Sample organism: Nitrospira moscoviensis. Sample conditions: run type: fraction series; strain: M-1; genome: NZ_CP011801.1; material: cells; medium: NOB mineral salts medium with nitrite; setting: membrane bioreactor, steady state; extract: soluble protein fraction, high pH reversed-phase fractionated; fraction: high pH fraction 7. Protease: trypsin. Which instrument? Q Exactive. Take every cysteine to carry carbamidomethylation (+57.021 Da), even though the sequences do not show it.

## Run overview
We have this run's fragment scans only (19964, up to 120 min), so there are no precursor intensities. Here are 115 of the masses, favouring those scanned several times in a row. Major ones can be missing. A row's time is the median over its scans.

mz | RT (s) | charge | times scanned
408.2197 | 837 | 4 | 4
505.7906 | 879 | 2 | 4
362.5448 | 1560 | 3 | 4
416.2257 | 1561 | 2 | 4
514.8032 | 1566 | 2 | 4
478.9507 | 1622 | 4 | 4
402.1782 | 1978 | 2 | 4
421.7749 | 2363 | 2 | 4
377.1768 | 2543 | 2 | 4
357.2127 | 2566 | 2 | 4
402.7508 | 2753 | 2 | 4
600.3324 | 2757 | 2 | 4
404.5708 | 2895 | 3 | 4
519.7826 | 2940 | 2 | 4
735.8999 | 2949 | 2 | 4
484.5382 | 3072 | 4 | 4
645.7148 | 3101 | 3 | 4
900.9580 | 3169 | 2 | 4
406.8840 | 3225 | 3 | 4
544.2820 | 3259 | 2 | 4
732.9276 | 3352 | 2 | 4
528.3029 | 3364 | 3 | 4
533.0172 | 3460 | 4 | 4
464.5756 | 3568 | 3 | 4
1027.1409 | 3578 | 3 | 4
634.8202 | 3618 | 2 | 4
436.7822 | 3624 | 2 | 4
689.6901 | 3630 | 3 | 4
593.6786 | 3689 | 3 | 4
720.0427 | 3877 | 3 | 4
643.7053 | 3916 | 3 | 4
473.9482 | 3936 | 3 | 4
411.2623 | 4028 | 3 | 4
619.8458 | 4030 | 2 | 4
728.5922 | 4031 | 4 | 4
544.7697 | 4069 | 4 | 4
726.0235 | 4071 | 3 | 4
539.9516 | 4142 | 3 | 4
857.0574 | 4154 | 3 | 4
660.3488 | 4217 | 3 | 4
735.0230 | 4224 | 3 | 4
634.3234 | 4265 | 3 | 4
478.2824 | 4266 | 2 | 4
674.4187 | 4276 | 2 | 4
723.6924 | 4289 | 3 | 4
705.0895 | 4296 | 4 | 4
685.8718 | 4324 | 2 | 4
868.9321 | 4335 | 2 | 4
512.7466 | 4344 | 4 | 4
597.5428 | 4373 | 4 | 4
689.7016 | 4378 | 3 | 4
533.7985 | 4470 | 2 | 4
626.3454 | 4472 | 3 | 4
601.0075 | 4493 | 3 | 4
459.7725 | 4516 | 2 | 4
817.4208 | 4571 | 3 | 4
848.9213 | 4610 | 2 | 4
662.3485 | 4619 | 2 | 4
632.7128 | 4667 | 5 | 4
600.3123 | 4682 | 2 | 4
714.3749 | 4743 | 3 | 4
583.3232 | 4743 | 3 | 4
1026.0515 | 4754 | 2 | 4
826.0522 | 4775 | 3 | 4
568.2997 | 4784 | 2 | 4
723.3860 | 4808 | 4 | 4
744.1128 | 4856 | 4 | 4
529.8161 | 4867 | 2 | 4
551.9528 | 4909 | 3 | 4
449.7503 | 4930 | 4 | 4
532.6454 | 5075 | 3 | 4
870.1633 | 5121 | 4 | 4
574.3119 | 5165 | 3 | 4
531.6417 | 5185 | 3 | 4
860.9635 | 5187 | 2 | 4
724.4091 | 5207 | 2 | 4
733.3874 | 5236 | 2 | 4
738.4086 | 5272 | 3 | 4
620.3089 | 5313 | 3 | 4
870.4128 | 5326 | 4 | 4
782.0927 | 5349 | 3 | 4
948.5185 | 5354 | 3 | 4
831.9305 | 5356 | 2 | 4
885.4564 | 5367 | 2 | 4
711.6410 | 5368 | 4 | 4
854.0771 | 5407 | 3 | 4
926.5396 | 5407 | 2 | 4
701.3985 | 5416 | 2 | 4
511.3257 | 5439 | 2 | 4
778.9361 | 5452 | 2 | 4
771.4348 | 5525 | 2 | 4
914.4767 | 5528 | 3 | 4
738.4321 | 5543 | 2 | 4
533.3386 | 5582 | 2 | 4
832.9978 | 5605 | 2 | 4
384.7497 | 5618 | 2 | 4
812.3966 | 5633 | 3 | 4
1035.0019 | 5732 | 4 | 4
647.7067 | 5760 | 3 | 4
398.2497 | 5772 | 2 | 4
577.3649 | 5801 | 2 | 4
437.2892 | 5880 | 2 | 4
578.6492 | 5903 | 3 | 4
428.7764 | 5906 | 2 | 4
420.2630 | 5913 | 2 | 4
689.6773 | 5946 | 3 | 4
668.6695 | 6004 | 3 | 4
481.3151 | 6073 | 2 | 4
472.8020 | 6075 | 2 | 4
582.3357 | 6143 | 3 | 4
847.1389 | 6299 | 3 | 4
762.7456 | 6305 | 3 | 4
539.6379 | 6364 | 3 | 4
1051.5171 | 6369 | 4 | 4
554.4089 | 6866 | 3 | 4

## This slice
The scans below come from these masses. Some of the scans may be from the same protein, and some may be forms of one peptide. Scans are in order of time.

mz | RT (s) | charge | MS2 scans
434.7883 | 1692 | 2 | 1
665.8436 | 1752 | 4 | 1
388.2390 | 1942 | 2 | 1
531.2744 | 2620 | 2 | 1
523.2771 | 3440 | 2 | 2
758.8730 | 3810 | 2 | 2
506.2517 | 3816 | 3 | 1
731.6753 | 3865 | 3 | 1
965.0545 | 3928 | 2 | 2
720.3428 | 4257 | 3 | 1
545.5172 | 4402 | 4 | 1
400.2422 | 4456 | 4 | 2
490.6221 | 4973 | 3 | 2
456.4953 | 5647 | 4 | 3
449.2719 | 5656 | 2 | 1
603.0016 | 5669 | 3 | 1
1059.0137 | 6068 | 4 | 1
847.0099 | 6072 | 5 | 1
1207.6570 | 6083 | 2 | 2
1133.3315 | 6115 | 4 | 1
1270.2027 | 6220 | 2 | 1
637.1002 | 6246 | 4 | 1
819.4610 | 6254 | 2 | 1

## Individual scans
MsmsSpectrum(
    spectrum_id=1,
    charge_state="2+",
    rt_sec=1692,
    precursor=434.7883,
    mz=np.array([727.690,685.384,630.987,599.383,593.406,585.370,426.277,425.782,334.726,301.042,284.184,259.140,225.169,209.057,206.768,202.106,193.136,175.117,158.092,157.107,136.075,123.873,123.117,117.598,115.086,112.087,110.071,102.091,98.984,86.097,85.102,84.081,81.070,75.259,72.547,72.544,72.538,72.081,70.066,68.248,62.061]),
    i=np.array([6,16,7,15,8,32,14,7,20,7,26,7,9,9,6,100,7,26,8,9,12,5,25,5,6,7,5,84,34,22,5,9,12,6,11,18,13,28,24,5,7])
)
Plausible peptides:
1) RLPLLTR	0.90
From: Ribonuclease VapC (vapC, A0A0K2G8M8)
Marked peaks:
ion	m/z
y1	175.117
y5	599.383
b5	593.406
y1-H2O	157.107
y1-NH3	158.092
y2-NH3	259.140
precursor-H2O++	425.782
precursor-NH3++	426.277
immonium P	70.066
immonium L/I	86.097
immonium R-NH3	112.087

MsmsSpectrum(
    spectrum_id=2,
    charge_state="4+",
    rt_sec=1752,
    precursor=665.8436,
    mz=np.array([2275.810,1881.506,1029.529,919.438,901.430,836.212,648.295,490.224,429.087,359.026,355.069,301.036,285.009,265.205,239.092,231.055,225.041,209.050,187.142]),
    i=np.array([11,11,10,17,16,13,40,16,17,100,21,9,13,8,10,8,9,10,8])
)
Plausible peptides:
1) KLSKPCQNKTEISQVGTISANNDK	0.60
From: Chaperonin GroEL (groEL, A0A0K2G9S5), if the peptide is right
Marked peaks:
ion	m/z
y4	490.224
y6	648.295
y9	919.438
y9-H2O	901.430

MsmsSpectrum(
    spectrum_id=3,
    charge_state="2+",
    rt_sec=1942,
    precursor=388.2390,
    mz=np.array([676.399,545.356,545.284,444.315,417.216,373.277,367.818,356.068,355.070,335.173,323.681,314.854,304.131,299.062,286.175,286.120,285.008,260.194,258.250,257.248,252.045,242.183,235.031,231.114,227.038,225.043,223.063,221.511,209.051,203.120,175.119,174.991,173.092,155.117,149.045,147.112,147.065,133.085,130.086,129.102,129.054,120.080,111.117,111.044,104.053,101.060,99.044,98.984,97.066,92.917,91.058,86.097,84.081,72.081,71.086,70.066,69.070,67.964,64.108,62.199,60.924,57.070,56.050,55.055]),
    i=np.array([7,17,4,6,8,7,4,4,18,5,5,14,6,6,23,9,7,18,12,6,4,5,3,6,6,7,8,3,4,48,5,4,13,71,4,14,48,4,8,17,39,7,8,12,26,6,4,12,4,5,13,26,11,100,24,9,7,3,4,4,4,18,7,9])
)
Plausible peptides:
1) VMTALLK	0.99
From: GatB/YqeY domain-containing protein (NITMOv2_1125, A0A0K2G9A9)
Marked peaks:
ion	m/z
y1	147.112
y2	260.194
y3	373.277
y4	444.315
y5	545.356
y6	676.399
b2	231.114
y1-H2O	129.102
y1-NH3	130.086
y2-H2O	242.183
a2	203.120
internal-MTA-H2O	286.120
internal-TAL	286.175
internal-MTA	304.131
immonium V	72.081
immonium K-NH3	84.081
immonium L/I	86.097
immonium M	104.053

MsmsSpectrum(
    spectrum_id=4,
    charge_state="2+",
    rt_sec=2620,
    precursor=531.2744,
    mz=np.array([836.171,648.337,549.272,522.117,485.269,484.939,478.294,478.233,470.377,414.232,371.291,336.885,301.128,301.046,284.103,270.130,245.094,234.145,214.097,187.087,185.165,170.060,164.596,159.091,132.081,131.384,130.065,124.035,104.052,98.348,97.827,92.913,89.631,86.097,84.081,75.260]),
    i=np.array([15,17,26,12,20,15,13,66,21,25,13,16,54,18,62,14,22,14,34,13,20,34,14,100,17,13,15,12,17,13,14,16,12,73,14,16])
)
Plausible peptides:
1) WNLVAPM[Oxidation]SK	0.99
From: Phospho-2-dehydro-3-deoxyheptonate aldolase (aroF, A0A0K2G860)
Marked peaks:
ion	m/z
y2	234.145
y4	478.233
y5	549.272
y6	648.337
b2	301.128
y4-CH4SO	414.232
y5-CH4SO	485.269
b2-NH3	284.103
internal-PM[Oxidation]	245.094
immonium K-NH3	84.081
immonium L/I	86.097
immonium M	104.052
immonium W	159.091

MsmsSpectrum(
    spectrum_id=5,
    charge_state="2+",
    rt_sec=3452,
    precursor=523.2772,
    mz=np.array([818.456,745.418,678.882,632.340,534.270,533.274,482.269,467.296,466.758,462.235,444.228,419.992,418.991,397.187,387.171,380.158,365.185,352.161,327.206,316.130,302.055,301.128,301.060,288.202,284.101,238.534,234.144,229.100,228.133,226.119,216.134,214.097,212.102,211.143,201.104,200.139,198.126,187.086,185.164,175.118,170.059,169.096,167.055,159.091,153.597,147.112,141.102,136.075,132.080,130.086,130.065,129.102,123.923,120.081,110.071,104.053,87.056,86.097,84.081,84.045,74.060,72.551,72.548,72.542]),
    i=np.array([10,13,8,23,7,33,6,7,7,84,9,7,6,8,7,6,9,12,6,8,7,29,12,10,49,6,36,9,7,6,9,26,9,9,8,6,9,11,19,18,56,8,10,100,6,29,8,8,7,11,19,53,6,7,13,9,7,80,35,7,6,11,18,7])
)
Against scan 4, the neutral mass is about 15.99 Da lighter. The peaks in common include scan 4's b2 and y2. Moved by the same mass: that scan's y4 to 462.235, y5 to 533.274, y6 to 632.340.
Plausible peptides:
1) WNLVAPMSK	0.99
From: Phospho-2-dehydro-3-deoxyheptonate aldolase (aroF, A0A0K2G860)
Marked peaks:
ion	m/z
y1	147.112
y2	234.144
y3	365.185
y4	462.235
y5	533.274
y6	632.340
y7	745.418
b2	301.128
y1-H2O	129.102
y1-NH3	130.086
y2-H2O	216.134
y4-H2O	444.228
b2-NH3	284.101
b3-NH3	397.187
internal-AP-CO	141.102
internal-AP	169.096
internal-NL-CO	200.139
internal-PM-CO	201.104
internal-NL	228.133
internal-PM	229.100
internal-PMS	316.130
internal-APMS	387.171
immonium K-NH3	84.081
immonium L/I	86.097
immonium N	87.056
immonium M	104.053
immonium W	159.091

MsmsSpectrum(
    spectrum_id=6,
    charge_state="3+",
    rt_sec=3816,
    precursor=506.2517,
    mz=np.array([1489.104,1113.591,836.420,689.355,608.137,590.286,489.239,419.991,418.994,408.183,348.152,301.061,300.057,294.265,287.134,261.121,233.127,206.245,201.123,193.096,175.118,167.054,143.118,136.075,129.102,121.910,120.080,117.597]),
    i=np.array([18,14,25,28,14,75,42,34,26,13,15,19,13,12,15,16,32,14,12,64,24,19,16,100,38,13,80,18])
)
Plausible peptides:
1) GYISPYFVTNAER	0.90
From: Chaperonin GroEL (groEL, A0A0K2G9S5)
Marked peaks:
ion	m/z
y1	175.118
y4	489.239
y5	590.286
y6	689.355
y7	836.420
y2-NH3	287.134
a2	193.096
internal-IS	201.123
internal-PY-CO	233.127
internal-PY	261.121
internal-SPY	348.152
immonium F	120.080
immonium Y	136.075

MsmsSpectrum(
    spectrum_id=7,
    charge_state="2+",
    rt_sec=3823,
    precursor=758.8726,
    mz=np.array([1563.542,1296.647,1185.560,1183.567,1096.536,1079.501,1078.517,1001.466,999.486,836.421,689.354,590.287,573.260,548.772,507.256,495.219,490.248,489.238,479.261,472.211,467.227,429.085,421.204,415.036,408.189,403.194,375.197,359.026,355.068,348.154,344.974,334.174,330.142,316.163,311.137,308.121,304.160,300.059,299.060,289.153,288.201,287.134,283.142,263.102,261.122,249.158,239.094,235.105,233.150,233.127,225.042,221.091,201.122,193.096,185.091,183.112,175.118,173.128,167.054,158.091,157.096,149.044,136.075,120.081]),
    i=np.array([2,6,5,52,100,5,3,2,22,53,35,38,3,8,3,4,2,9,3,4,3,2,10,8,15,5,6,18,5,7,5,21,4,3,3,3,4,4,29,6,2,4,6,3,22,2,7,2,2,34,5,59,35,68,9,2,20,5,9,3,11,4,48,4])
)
Same neutral mass as scan 6, at another charge and at about the same time. The peaks in common include that scan's y1, y4, y5, y6 and y7.
Plausible peptides:
1) GYISPYFVTNAER	0.99
From: Chaperonin GroEL (groEL, A0A0K2G9S5)
Marked peaks:
ion	m/z
y1	175.118
y2	304.160
y3	375.197
y4	489.238
y5	590.287
y6	689.354
y7	836.421
y8	999.486
y9	1096.536
y9++	548.772
y10	1183.567
y11	1296.647
b2	221.091
b3	334.174
b4	421.204
y1-NH3	158.091
y2-NH3	287.134
y4-NH3	472.211
y5-NH3	573.260
y9-H2O	1078.517
y9-NH3	1079.501
b3-H2O	316.163
b4-H2O	403.194
a2	193.096
internal-SP-CO	157.096
internal-IS-CO	173.128
internal-IS-H2O	183.112
internal-SP	185.091
internal-IS	201.122
internal-PY-CO	233.127
internal-PY	261.122
internal-YF-CO	283.142
internal-YF	311.137
internal-SPY-H2O	330.142
internal-SPY	348.154
internal-PYF	408.189
internal-SPYF	495.219
internal-PYFV	507.256
immonium F	120.081
immonium Y	136.075

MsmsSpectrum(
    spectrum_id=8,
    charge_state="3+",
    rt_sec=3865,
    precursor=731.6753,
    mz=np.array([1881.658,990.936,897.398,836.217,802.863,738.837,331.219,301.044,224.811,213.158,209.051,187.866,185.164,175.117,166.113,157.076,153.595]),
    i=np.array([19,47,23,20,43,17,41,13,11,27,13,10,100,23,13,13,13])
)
Plausible peptides:
1) LVSTGMGATTCGYFFPGDRR	0.90
From: TolB protein (NITMOv2_4438, A0A0K2GJK9)
Marked peaks:
ion	m/z
y1	175.117
y2	331.219
y2++	166.113
y12++	738.837
y14++	802.863
y18++	990.936
b2	213.158
a2	185.164

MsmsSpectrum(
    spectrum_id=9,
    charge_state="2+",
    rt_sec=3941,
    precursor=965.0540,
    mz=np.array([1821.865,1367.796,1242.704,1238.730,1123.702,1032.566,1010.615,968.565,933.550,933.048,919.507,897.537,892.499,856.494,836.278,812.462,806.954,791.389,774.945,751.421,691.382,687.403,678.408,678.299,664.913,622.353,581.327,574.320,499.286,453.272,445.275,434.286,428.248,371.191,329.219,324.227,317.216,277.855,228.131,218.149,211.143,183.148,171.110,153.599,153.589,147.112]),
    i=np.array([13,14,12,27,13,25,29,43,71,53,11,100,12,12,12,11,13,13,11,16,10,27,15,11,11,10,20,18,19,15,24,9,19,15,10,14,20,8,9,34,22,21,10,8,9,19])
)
Plausible peptides:
1) KISSM[Oxidation]KDLLPILEQVAK	0.99
From: Chaperonin GroEL (groEL, A0A0K2G9S5)
Marked peaks:
ion	m/z
y1	147.112
y2	218.149
y3	317.216
y4	445.275
y5	574.320
y6	687.403
y8	897.537
y9	1010.615
y10	1123.702
y11	1238.730
b3	329.219
b6	691.382
b8	919.507
b9	1032.566
b11	1242.704
b12++	678.408
b14++	806.954
b15++	856.494
y4-NH3	428.248
y16-NH3++	892.499
b5-CH4SO	499.286
internal-VA	171.110
internal-LP-CO	183.148
internal-LP	211.143
internal-LLP	324.227
internal-LEQ	371.191
internal-PILE	453.272
internal-PILEQ	581.327

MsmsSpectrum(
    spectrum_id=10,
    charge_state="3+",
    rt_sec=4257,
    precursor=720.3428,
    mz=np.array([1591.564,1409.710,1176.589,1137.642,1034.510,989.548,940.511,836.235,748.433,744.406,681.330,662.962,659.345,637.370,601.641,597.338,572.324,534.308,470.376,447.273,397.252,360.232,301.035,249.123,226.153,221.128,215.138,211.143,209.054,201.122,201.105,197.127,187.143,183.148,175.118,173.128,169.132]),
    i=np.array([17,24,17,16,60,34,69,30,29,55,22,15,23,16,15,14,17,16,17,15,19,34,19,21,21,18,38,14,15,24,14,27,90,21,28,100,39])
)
Plausible peptides:
1) LTTEGQFNSFPMFSPDGKR	0.90
From: TolB protein (NITMOv2_4438, A0A0K2GJK9)
Marked peaks:
ion	m/z
y1	175.118
y3	360.232
y6	659.345
y9	1034.510
b2	215.138
b2-H2O	197.127
a2	187.143

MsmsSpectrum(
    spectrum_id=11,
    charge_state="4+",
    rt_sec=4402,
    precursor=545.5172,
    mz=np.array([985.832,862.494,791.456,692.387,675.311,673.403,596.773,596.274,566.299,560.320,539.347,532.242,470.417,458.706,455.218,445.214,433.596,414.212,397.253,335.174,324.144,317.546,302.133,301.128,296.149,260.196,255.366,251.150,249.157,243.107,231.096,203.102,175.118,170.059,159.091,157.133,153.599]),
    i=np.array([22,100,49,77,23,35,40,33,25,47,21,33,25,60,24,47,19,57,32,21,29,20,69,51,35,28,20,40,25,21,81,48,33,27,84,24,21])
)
Plausible peptides:
1) HWDVSGPHFAGWELYHLK	0.90
From: Exo-alpha-sialidase (NITMOv2_0447, A0A0K2G7E8)
Marked peaks:
ion	m/z
y2	260.196
y3	397.253
y4	560.320
y5	673.403
b2	324.144
b8++	458.706
b9++	532.242
b11++	596.274
a2	296.149
internal-DVS	302.133
internal-LYH	414.212
immonium W	159.091
b11++ iso1	596.773

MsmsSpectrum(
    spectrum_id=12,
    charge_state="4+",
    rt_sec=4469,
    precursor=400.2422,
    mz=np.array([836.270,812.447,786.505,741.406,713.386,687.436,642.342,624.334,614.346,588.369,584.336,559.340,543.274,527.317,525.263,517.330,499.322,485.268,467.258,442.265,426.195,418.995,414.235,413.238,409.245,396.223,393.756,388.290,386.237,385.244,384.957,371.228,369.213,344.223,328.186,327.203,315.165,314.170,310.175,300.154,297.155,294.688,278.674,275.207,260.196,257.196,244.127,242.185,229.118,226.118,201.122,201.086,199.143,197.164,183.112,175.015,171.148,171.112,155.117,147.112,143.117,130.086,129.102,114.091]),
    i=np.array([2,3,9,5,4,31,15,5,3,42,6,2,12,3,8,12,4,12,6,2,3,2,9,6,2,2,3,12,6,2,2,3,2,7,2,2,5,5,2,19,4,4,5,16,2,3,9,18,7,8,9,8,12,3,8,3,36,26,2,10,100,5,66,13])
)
Plausible peptides:
1) GIDKAVEVVVAELKK	0.99
From: Chaperonin GroEL (groEL, A0A0K2G9S5)
Marked peaks:
ion	m/z
y1	147.112
y2	275.207
y3	388.290
y4	517.330
y5	588.369
y5++	294.688
y6	687.436
y6++	344.223
y7	786.505
y7++	393.756
b2	171.112
b4	414.235
b5	485.268
b6	584.336
b7	713.386
b8	812.447
y1-H2O	129.102
y1-NH3	130.086
y2-H2O	257.196
y4-H2O	499.322
y7-NH3++	385.244
b4-H2O	396.223
b5-H2O	467.258
a2	143.117
a4	386.237
internal-VV-CO	171.148
internal-VV	199.143
internal-AE	201.086
internal-ID-CO	201.122
internal-ID	229.118
internal-LK	242.185
internal-DK	244.127
internal-AVE	300.154
internal-VEV-H2O	310.175
internal-AEL	314.170
internal-DKA	315.165
internal-VEV	328.186
internal-ELK	371.228
internal-VAEL	413.238
internal-AELK	442.265

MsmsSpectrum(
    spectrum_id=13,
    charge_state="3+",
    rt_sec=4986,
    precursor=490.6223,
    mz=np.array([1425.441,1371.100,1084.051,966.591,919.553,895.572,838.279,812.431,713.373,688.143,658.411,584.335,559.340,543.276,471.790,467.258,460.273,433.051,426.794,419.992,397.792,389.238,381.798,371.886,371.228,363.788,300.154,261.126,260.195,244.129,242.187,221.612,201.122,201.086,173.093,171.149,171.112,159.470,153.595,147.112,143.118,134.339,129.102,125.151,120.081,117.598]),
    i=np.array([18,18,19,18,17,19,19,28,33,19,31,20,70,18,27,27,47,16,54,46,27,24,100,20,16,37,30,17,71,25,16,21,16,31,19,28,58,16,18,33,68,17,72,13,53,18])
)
Relative to scan 12, this peptide measures about 128.09 Da lighter. Recurring here: scan 12's b2, b6, b7, b8 and y1. Shifted by that mass: that scan's y3 to 260.195 (y2 here), y4 to 389.238 (y3 here), y5 to 460.273 (y4 here), y6 to 559.340 (y5 here), y7 to 658.411 (y6 here).
Plausible peptides:
1) GIDKAVEVVVAELK	0.99
From: Chaperonin GroEL (groEL, A0A0K2G9S5)
Marked peaks:
ion	m/z
y1	147.112
y2	260.195
y3	389.238
y4	460.273
y5	559.340
y6	658.411
b2	171.112
b6	584.335
b7	713.373
b8	812.431
y1-H2O	129.102
y3-H2O	371.228
b5-H2O	467.258
a2	143.118
internal-AVE	300.154

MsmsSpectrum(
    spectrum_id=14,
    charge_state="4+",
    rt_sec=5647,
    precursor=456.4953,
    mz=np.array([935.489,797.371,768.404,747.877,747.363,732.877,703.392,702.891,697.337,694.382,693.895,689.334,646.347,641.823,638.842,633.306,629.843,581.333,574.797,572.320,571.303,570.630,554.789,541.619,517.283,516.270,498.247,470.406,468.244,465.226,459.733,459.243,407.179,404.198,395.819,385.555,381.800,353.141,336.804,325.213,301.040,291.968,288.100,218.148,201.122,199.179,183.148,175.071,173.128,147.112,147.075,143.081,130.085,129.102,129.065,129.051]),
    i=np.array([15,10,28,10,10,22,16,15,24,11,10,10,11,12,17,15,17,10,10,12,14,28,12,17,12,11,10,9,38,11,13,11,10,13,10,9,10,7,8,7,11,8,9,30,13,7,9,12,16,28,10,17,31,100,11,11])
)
Plausible peptides:
1) ISSMKDLLPILEQVAK with a calcium ion in place of two protons (+37.947 Da); the site is not settled	0.90
From: Chaperonin GroEL (groEL, A0A0K2G9S5)
Marked peaks:
ion	m/z
y1	147.112
y2	218.148
y8	935.489
y8++	468.244
y10++	581.333
y11++	638.842
y12++	702.891
y13++	768.404
y14+++	541.619
y15+++	570.630
b2	201.122
y1-H2O	129.102
y1-NH3	130.085
y8-H2O++	459.243
y8-NH3++	459.733
y9-NH3++	516.270
y10-H2O++	572.320
y11-H2O++	629.843
y12-NH3++	694.382
a2	173.128
internal-SS-CO	147.075
internal-SS	175.071
y12++ iso1	703.392

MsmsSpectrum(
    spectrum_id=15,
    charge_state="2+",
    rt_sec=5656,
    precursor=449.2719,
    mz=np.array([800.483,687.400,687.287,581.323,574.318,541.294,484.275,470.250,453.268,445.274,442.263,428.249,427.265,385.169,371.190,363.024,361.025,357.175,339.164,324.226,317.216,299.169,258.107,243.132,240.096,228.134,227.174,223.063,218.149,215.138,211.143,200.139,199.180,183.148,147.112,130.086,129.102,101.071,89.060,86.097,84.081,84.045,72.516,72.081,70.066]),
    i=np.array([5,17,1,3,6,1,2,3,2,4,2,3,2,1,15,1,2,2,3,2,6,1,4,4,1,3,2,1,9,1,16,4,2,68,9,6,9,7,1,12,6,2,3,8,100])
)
Against scan 9, the neutral mass is about 1031.56 Da lighter. Recurring here: that scan's y1, y2, y3, y4, y5 and y6. Shifted by that mass: that scan's b11 to 211.143 (b2 here).
Plausible peptides:
1) PILEQVAK	0.99
From: Chaperonin GroEL (groEL, A0A0K2G9S5)
Marked peaks:
ion	m/z
y1	147.112
y2	218.149
y3	317.216
y4	445.274
y5	574.318
y6	687.400
y7	800.483
b2	211.143
b3	324.226
b4	453.268
b5	581.323
y1-H2O	129.102
y1-NH3	130.086
y2-H2O	200.139
y4-H2O	427.265
y4-NH3	428.249
a2	183.148
internal-IL-CO	199.180
internal-LE-CO	215.138
internal-IL	227.174
internal-QV	228.134
internal-EQ-H2O	240.096
internal-LE	243.132
internal-EQ	258.107
internal-QVA	299.169
internal-EQV-H2O	339.164
internal-EQV	357.175
internal-LEQ	371.190
internal-ILEQ	484.275
immonium P	70.066
immonium V	72.081
immonium E-H2O	84.045
immonium K-NH3	84.081
immonium L/I	86.097
immonium Q	101.071

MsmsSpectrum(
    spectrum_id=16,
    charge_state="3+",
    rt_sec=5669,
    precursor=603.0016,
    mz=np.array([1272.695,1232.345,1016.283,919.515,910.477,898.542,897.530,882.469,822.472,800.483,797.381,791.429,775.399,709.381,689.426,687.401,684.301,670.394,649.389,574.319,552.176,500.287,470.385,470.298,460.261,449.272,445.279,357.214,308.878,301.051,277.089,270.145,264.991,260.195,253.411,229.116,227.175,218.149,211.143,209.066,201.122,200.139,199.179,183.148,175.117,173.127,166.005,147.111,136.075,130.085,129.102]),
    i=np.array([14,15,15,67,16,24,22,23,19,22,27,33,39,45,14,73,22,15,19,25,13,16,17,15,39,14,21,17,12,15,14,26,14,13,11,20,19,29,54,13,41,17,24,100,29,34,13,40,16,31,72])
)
Against scan 14, this peptide measures about 15.97 Da lighter. Recurring here: that scan's b2, y1 and y2.
Plausible peptides:
1) ISSMKDLLPILEQVAK with a sodium ion in place of a proton (+21.982 Da); the site is not settled	0.90
From: Chaperonin GroEL (groEL, A0A0K2G9S5)
Marked peaks:
ion	m/z
y1	147.111
y2	218.149
y4	445.279
y5	574.319
y6	687.401
y7	800.483
y8	897.530
y8++	449.272
b2	201.122
b6	684.301
b7	797.381
b8	910.477
y1-H2O	129.102
y1-NH3	130.085
y2-H2O	200.139
b3-H2O	270.145
a2	173.127
a8	882.469

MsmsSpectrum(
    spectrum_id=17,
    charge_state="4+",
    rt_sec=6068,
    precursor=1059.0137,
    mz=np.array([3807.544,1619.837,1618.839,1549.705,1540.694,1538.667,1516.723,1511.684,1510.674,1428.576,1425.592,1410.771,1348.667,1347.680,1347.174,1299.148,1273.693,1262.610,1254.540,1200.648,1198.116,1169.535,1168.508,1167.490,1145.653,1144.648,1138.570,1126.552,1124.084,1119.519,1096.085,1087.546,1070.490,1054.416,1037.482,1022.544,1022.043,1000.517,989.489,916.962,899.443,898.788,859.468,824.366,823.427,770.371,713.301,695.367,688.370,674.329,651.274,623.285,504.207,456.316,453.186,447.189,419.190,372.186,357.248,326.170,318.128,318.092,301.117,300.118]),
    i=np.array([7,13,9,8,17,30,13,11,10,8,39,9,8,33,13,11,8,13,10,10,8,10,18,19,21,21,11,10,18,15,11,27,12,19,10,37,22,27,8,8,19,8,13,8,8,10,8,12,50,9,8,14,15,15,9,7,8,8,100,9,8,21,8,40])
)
Plausible peptides:
1) SDDAGGVWHEISGNLPSDFGFPIDVHAHEPDTIYVVPIK isolated at M+2	0.90
From: Exo-alpha-sialidase (NITMOv2_0447, A0A0K2G7E8)
Marked peaks:
ion	m/z
y3	357.248
y4	456.316
y10	1144.648
y11	1273.693
y12	1410.771
y14	1618.839
y15++	859.468
y16++	916.962
y18++	1022.043
y20++	1124.084
y24++	1347.174
y34+++	1262.610
b3	318.092
b10	1054.416
b11	1167.490
b12	1254.540
b14	1425.592
b14++	713.301
b15	1538.667
a15	1510.674
internal-PSD	300.118
internal-PID	326.170
internal-ISGN	372.186
internal-WHE	453.186
internal-PSDFG	504.207
internal-PSDFGF	651.274
y18++ iso1	1022.544
y10 iso1	1145.653
y24++ iso1	1347.680
a15 iso1	1511.684
y14 iso1	1619.837

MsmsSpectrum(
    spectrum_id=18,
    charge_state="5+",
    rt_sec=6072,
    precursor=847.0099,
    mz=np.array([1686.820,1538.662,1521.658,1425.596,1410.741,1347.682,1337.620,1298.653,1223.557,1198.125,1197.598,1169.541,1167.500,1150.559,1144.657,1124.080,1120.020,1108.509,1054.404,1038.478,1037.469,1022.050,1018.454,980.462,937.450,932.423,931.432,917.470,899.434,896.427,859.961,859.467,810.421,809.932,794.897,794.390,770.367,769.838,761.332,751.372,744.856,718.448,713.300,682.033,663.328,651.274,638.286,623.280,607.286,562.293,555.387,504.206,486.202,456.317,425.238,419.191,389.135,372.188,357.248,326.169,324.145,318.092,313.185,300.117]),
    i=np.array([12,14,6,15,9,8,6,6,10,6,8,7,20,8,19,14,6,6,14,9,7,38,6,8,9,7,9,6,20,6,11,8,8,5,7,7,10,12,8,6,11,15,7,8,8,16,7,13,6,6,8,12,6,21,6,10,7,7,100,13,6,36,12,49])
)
Plausible peptides:
1) SDDAGGVWHEISGNLPSDFGFPIDVHAHEPDTIYVVPIK	0.90
From: Exo-alpha-sialidase (NITMOv2_0447, A0A0K2G7E8)
Marked peaks:
ion	m/z
y3	357.248
y4	456.317
y5	555.387
y6	718.448
y10	1144.657
y12	1410.741
y14++	809.932
y15++	859.467
y18++	1022.050
y20++	1124.080
y23++	1298.653
b3	318.092
b4	389.135
b10	1054.404
b11	1167.500
b14	1425.596
b14++	713.300
b15	1538.662
b15++	769.838
b15-NH3	1521.658
b15-NH3++	761.332
internal-PSD	300.117
internal-WH	324.145
internal-PID	326.169
internal-ISGN	372.188
internal-PIDV	425.238
internal-PSDFG	504.206
internal-PIDVH	562.293
internal-PSDFGF	651.274
y15++ iso1	859.961

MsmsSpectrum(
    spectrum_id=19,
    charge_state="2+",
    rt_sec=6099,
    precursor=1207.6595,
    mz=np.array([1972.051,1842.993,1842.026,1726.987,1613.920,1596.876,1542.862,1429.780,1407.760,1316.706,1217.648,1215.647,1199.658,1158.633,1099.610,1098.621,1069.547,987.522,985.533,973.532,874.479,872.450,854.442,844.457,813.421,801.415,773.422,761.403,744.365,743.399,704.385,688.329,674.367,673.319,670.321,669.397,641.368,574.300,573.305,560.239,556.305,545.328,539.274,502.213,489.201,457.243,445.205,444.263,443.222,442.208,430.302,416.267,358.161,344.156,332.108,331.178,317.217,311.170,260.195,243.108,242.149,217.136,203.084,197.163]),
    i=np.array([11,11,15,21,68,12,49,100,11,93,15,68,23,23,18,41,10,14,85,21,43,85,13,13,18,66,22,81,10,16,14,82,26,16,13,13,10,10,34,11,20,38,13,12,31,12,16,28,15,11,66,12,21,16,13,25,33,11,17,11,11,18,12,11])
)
Plausible peptides:
1) KAMLEDIAILTGGQVISEDLGIK	0.99
From: Chaperonin GroEL (groEL, A0A0K2G9S5)
Marked peaks:
ion	m/z
y2	260.195
y3	317.217
y4	430.302
y5	545.328
y6	674.367
y7	761.403
y8	874.479
y11	1158.633
y12	1215.647
y13	1316.706
y14	1429.780
y15	1542.862
y16	1613.920
y17	1726.987
y18	1842.026
b3	331.178
b4	444.263
b5	573.305
b6	688.329
b7	801.415
b8	872.450
b9	985.533
b10	1098.621
b11	1199.658
y7-H2O	743.399
y7-NH3	744.365
y16-NH3	1596.876
b6-H2O	670.321
b8-H2O	854.442
b21-NH3++	1069.547
a4	416.267
a7	773.422
a8	844.457
internal-AM	203.084
internal-GGQ	243.108
internal-SED	332.108
internal-TGGQ	344.156
internal-LED	358.161
internal-MLED	489.201

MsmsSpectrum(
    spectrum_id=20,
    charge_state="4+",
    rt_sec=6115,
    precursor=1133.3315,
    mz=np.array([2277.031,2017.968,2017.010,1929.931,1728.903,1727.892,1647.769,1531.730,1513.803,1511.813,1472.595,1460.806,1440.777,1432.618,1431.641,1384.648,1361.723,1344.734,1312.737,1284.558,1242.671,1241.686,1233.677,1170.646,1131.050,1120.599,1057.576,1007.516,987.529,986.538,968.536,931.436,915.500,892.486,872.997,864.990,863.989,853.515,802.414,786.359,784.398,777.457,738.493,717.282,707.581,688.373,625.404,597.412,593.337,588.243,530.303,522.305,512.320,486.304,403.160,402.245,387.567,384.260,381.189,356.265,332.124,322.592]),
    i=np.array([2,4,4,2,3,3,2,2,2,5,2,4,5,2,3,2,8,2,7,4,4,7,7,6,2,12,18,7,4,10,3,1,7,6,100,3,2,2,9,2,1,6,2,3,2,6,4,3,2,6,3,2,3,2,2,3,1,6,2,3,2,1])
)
Plausible peptides: unknown

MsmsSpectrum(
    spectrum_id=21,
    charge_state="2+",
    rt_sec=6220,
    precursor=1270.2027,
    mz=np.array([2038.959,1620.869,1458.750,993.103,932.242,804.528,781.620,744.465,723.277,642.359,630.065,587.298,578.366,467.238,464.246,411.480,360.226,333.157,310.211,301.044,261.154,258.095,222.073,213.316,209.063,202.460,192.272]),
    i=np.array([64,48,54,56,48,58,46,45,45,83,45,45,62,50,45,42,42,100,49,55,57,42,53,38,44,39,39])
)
Plausible peptides:
1) M[Oxidation]GKPLVIIAEEVEGEALATLVVNK	0.60
From: Chaperonin GroEL (groEL, A0A0K2G9S5), if the peptide is right
Marked peaks:
ion	m/z
y2	261.154
y3	360.226
b3	333.157
b6	642.359
b6-CH4SO	578.366
b8-CH4SO	804.528
internal-PLV	310.211

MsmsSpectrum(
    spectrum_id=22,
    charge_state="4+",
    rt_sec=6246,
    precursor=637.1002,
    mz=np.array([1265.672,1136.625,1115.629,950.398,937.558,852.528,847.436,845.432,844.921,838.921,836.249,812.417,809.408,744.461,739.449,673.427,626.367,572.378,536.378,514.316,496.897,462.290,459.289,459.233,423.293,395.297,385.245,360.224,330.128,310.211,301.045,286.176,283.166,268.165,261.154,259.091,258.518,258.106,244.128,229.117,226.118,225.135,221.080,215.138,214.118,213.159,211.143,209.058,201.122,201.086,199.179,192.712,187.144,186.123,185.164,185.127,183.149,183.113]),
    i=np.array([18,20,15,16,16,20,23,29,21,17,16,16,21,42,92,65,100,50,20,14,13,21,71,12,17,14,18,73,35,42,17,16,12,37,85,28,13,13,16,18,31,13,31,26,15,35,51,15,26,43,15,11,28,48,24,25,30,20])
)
Plausible peptides:
1) MGKPLVIIAEEVEGEALATLVVNK with a sodium ion in place of a proton (+21.982 Da); the site is not settled	0.90
From: Chaperonin GroEL (groEL, A0A0K2G9S5)
Marked peaks:
ion	m/z
y2	261.154
y3	360.224
y4	459.289
y5	572.378
y6	673.427
y7	744.461
y11	1136.625
y12	1265.672
y16++	847.436
b6	626.367
b7	739.449
b8	852.528
b9++	462.290
b15++	809.408
b16++	844.921
y2-NH3	244.128
y16-NH3++	838.921
internal-PL-CO	183.149
internal-IA	185.127
internal-LV-CO	185.164
internal-GK	186.123
internal-TL-CO	187.144
internal-AE	201.086
internal-EV-CO	201.122
internal-PL	211.143
internal-LV	213.159
internal-VN	214.118
internal-TL	215.138
internal-EV	229.117
internal-EE	259.091
internal-LAT-H2O	268.165
internal-LAT	286.176
internal-PLV	310.211
internal-AEE	330.128
internal-ATLV	385.245
internal-PLVI	423.293
internal-PLVII	536.378

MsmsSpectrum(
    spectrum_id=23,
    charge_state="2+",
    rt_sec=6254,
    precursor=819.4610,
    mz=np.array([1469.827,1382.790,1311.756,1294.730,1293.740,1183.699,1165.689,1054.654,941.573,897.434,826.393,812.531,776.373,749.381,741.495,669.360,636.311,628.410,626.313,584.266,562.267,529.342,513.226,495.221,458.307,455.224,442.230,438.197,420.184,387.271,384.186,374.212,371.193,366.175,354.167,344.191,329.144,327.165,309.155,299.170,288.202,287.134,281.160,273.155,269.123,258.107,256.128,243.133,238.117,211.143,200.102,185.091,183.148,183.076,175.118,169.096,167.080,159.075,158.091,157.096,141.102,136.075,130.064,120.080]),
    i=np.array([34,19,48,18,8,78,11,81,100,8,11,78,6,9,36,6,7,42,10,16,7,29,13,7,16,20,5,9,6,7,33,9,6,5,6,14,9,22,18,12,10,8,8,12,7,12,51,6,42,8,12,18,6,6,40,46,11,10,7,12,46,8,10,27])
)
Plausible peptides:
1) APSAQELEAIVAAVLR	0.99
From: GatB/YqeY domain-containing protein (NITMOv2_1125, A0A0K2G9A9)
Marked peaks:
ion	m/z
y1	175.118
y2	288.202
y3	387.271
y4	458.307
y5	529.342
y6	628.410
y7	741.495
y8	812.531
y9	941.573
y10	1054.654
y11	1183.699
y12	1311.756
y13	1382.790
y14	1469.827
b2	169.096
b3	256.128
b4	327.165
b5	455.224
b6	584.266
b8	826.393
b9	897.434
y1-NH3	158.091
y11-H2O	1165.689
y12-H2O	1293.740
y12-NH3	1294.730
b3-H2O	238.117
b4-H2O	309.155
b5-NH3	438.197
a2	141.102
a4	299.170
internal-PS-CO	157.096
internal-SA	159.075
internal-PS-H2O	167.080
internal-PS	185.091
internal-AQ	200.102
internal-EL	243.133
internal-QE	258.107
internal-SAQ-H2O	269.123
internal-SAQ	287.134
internal-AQE	329.144
internal-QEL	371.193
internal-PSAQ	384.186
internal-AQEL	442.230
internal-PSAQE	513.226
internal-PSAQEL	626.313

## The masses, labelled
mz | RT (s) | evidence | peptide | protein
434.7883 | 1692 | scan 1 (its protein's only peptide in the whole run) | RLPLLTR | vapC (rests on one peptide)
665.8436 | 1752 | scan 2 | KLSKPCQNKTEISQVGTISANNDK (uncertain) | groEL, if the peptide is right
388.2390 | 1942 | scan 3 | VMTALLK | GatB/YqeY domain-containing protein (A0A0K2G9A9)
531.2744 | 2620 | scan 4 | WNLVAPM[Oxidation]SK | aroF
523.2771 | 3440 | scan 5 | WNLVAPMSK | aroF
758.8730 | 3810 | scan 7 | GYISPYFVTNAER | groEL
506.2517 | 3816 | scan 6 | GYISPYFVTNAER | groEL
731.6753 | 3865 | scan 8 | LVSTGMGATTCGYFFPGDRR | TolB protein (A0A0K2GJK9)
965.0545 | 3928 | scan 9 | KISSM[Oxidation]KDLLPILEQVAK | groEL
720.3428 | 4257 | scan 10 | LTTEGQFNSFPMFSPDGKR | TolB protein (A0A0K2GJK9)
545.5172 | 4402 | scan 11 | HWDVSGPHFAGWELYHLK | Exo-alpha-sialidase (A0A0K2G7E8)
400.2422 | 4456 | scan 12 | GIDKAVEVVVAELKK | groEL
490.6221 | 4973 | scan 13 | GIDKAVEVVVAELK | groEL
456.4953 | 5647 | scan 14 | ISSMKDLLPILEQVAK with a calcium ion in place of two protons (+37.947 Da); the site is not settled | groEL
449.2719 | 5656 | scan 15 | PILEQVAK | groEL
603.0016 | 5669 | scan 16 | ISSMKDLLPILEQVAK with a sodium ion in place of a proton (+21.982 Da) (unlocalised) | groEL
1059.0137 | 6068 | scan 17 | SDDAGGVWHEISGNLPSDFGFPIDVHAHEPDTIYVVPIK isolated at M+2 | Exo-alpha-sialidase (A0A0K2G7E8)
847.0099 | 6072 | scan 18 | SDDAGGVWHEISGNLPSDFGFPIDVHAHEPDTIYVVPIK | Exo-alpha-sialidase (A0A0K2G7E8)
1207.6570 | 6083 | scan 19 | KAMLEDIAILTGGQVISEDLGIK | groEL
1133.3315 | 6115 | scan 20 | unknown | -
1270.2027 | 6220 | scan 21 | M[Oxidation]GKPLVIIAEEVEGEALATLVVNK (uncertain) | groEL, if the peptide is right
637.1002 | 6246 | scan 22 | MGKPLVIIAEEVEGEALATLVVNK and a sodium ion in place of a proton (+21.982 Da), position not fixed by the fragments | groEL
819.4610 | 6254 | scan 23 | APSAQELEAIVAAVLR | GatB/YqeY domain-containing protein (A0A0K2G9A9)

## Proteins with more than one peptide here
- Scans 3 and 23: 2 peptides of GatB/YqeY domain-containing protein (NITMOv2_1125, A0A0K2G9A9). These scans cover residues 52-58 and 93-108 of its 149 residues.
- Scans 6, 7, 9, 12, 13, 14, 15, 16, 19 and 22: 8 peptides of Chaperonin GroEL (groEL, A0A0K2G9S5). These scans cover residues 118-132, 197-209, 225-265 and 285-307 of its 545 residues. Scans 2 and 21 may belong here too.
- Scans 8 and 10: 2 peptides of TolB protein (NITMOv2_4438, A0A0K2GJK9). These scans cover residues 111-130 and 334-352 of its 376 residues.
- Scans 11, 17 and 18: 2 peptides of Exo-alpha-sialidase (NITMOv2_0447, A0A0K2G7E8). These scans cover residues 25-42 and 263-301 of its 393 residues.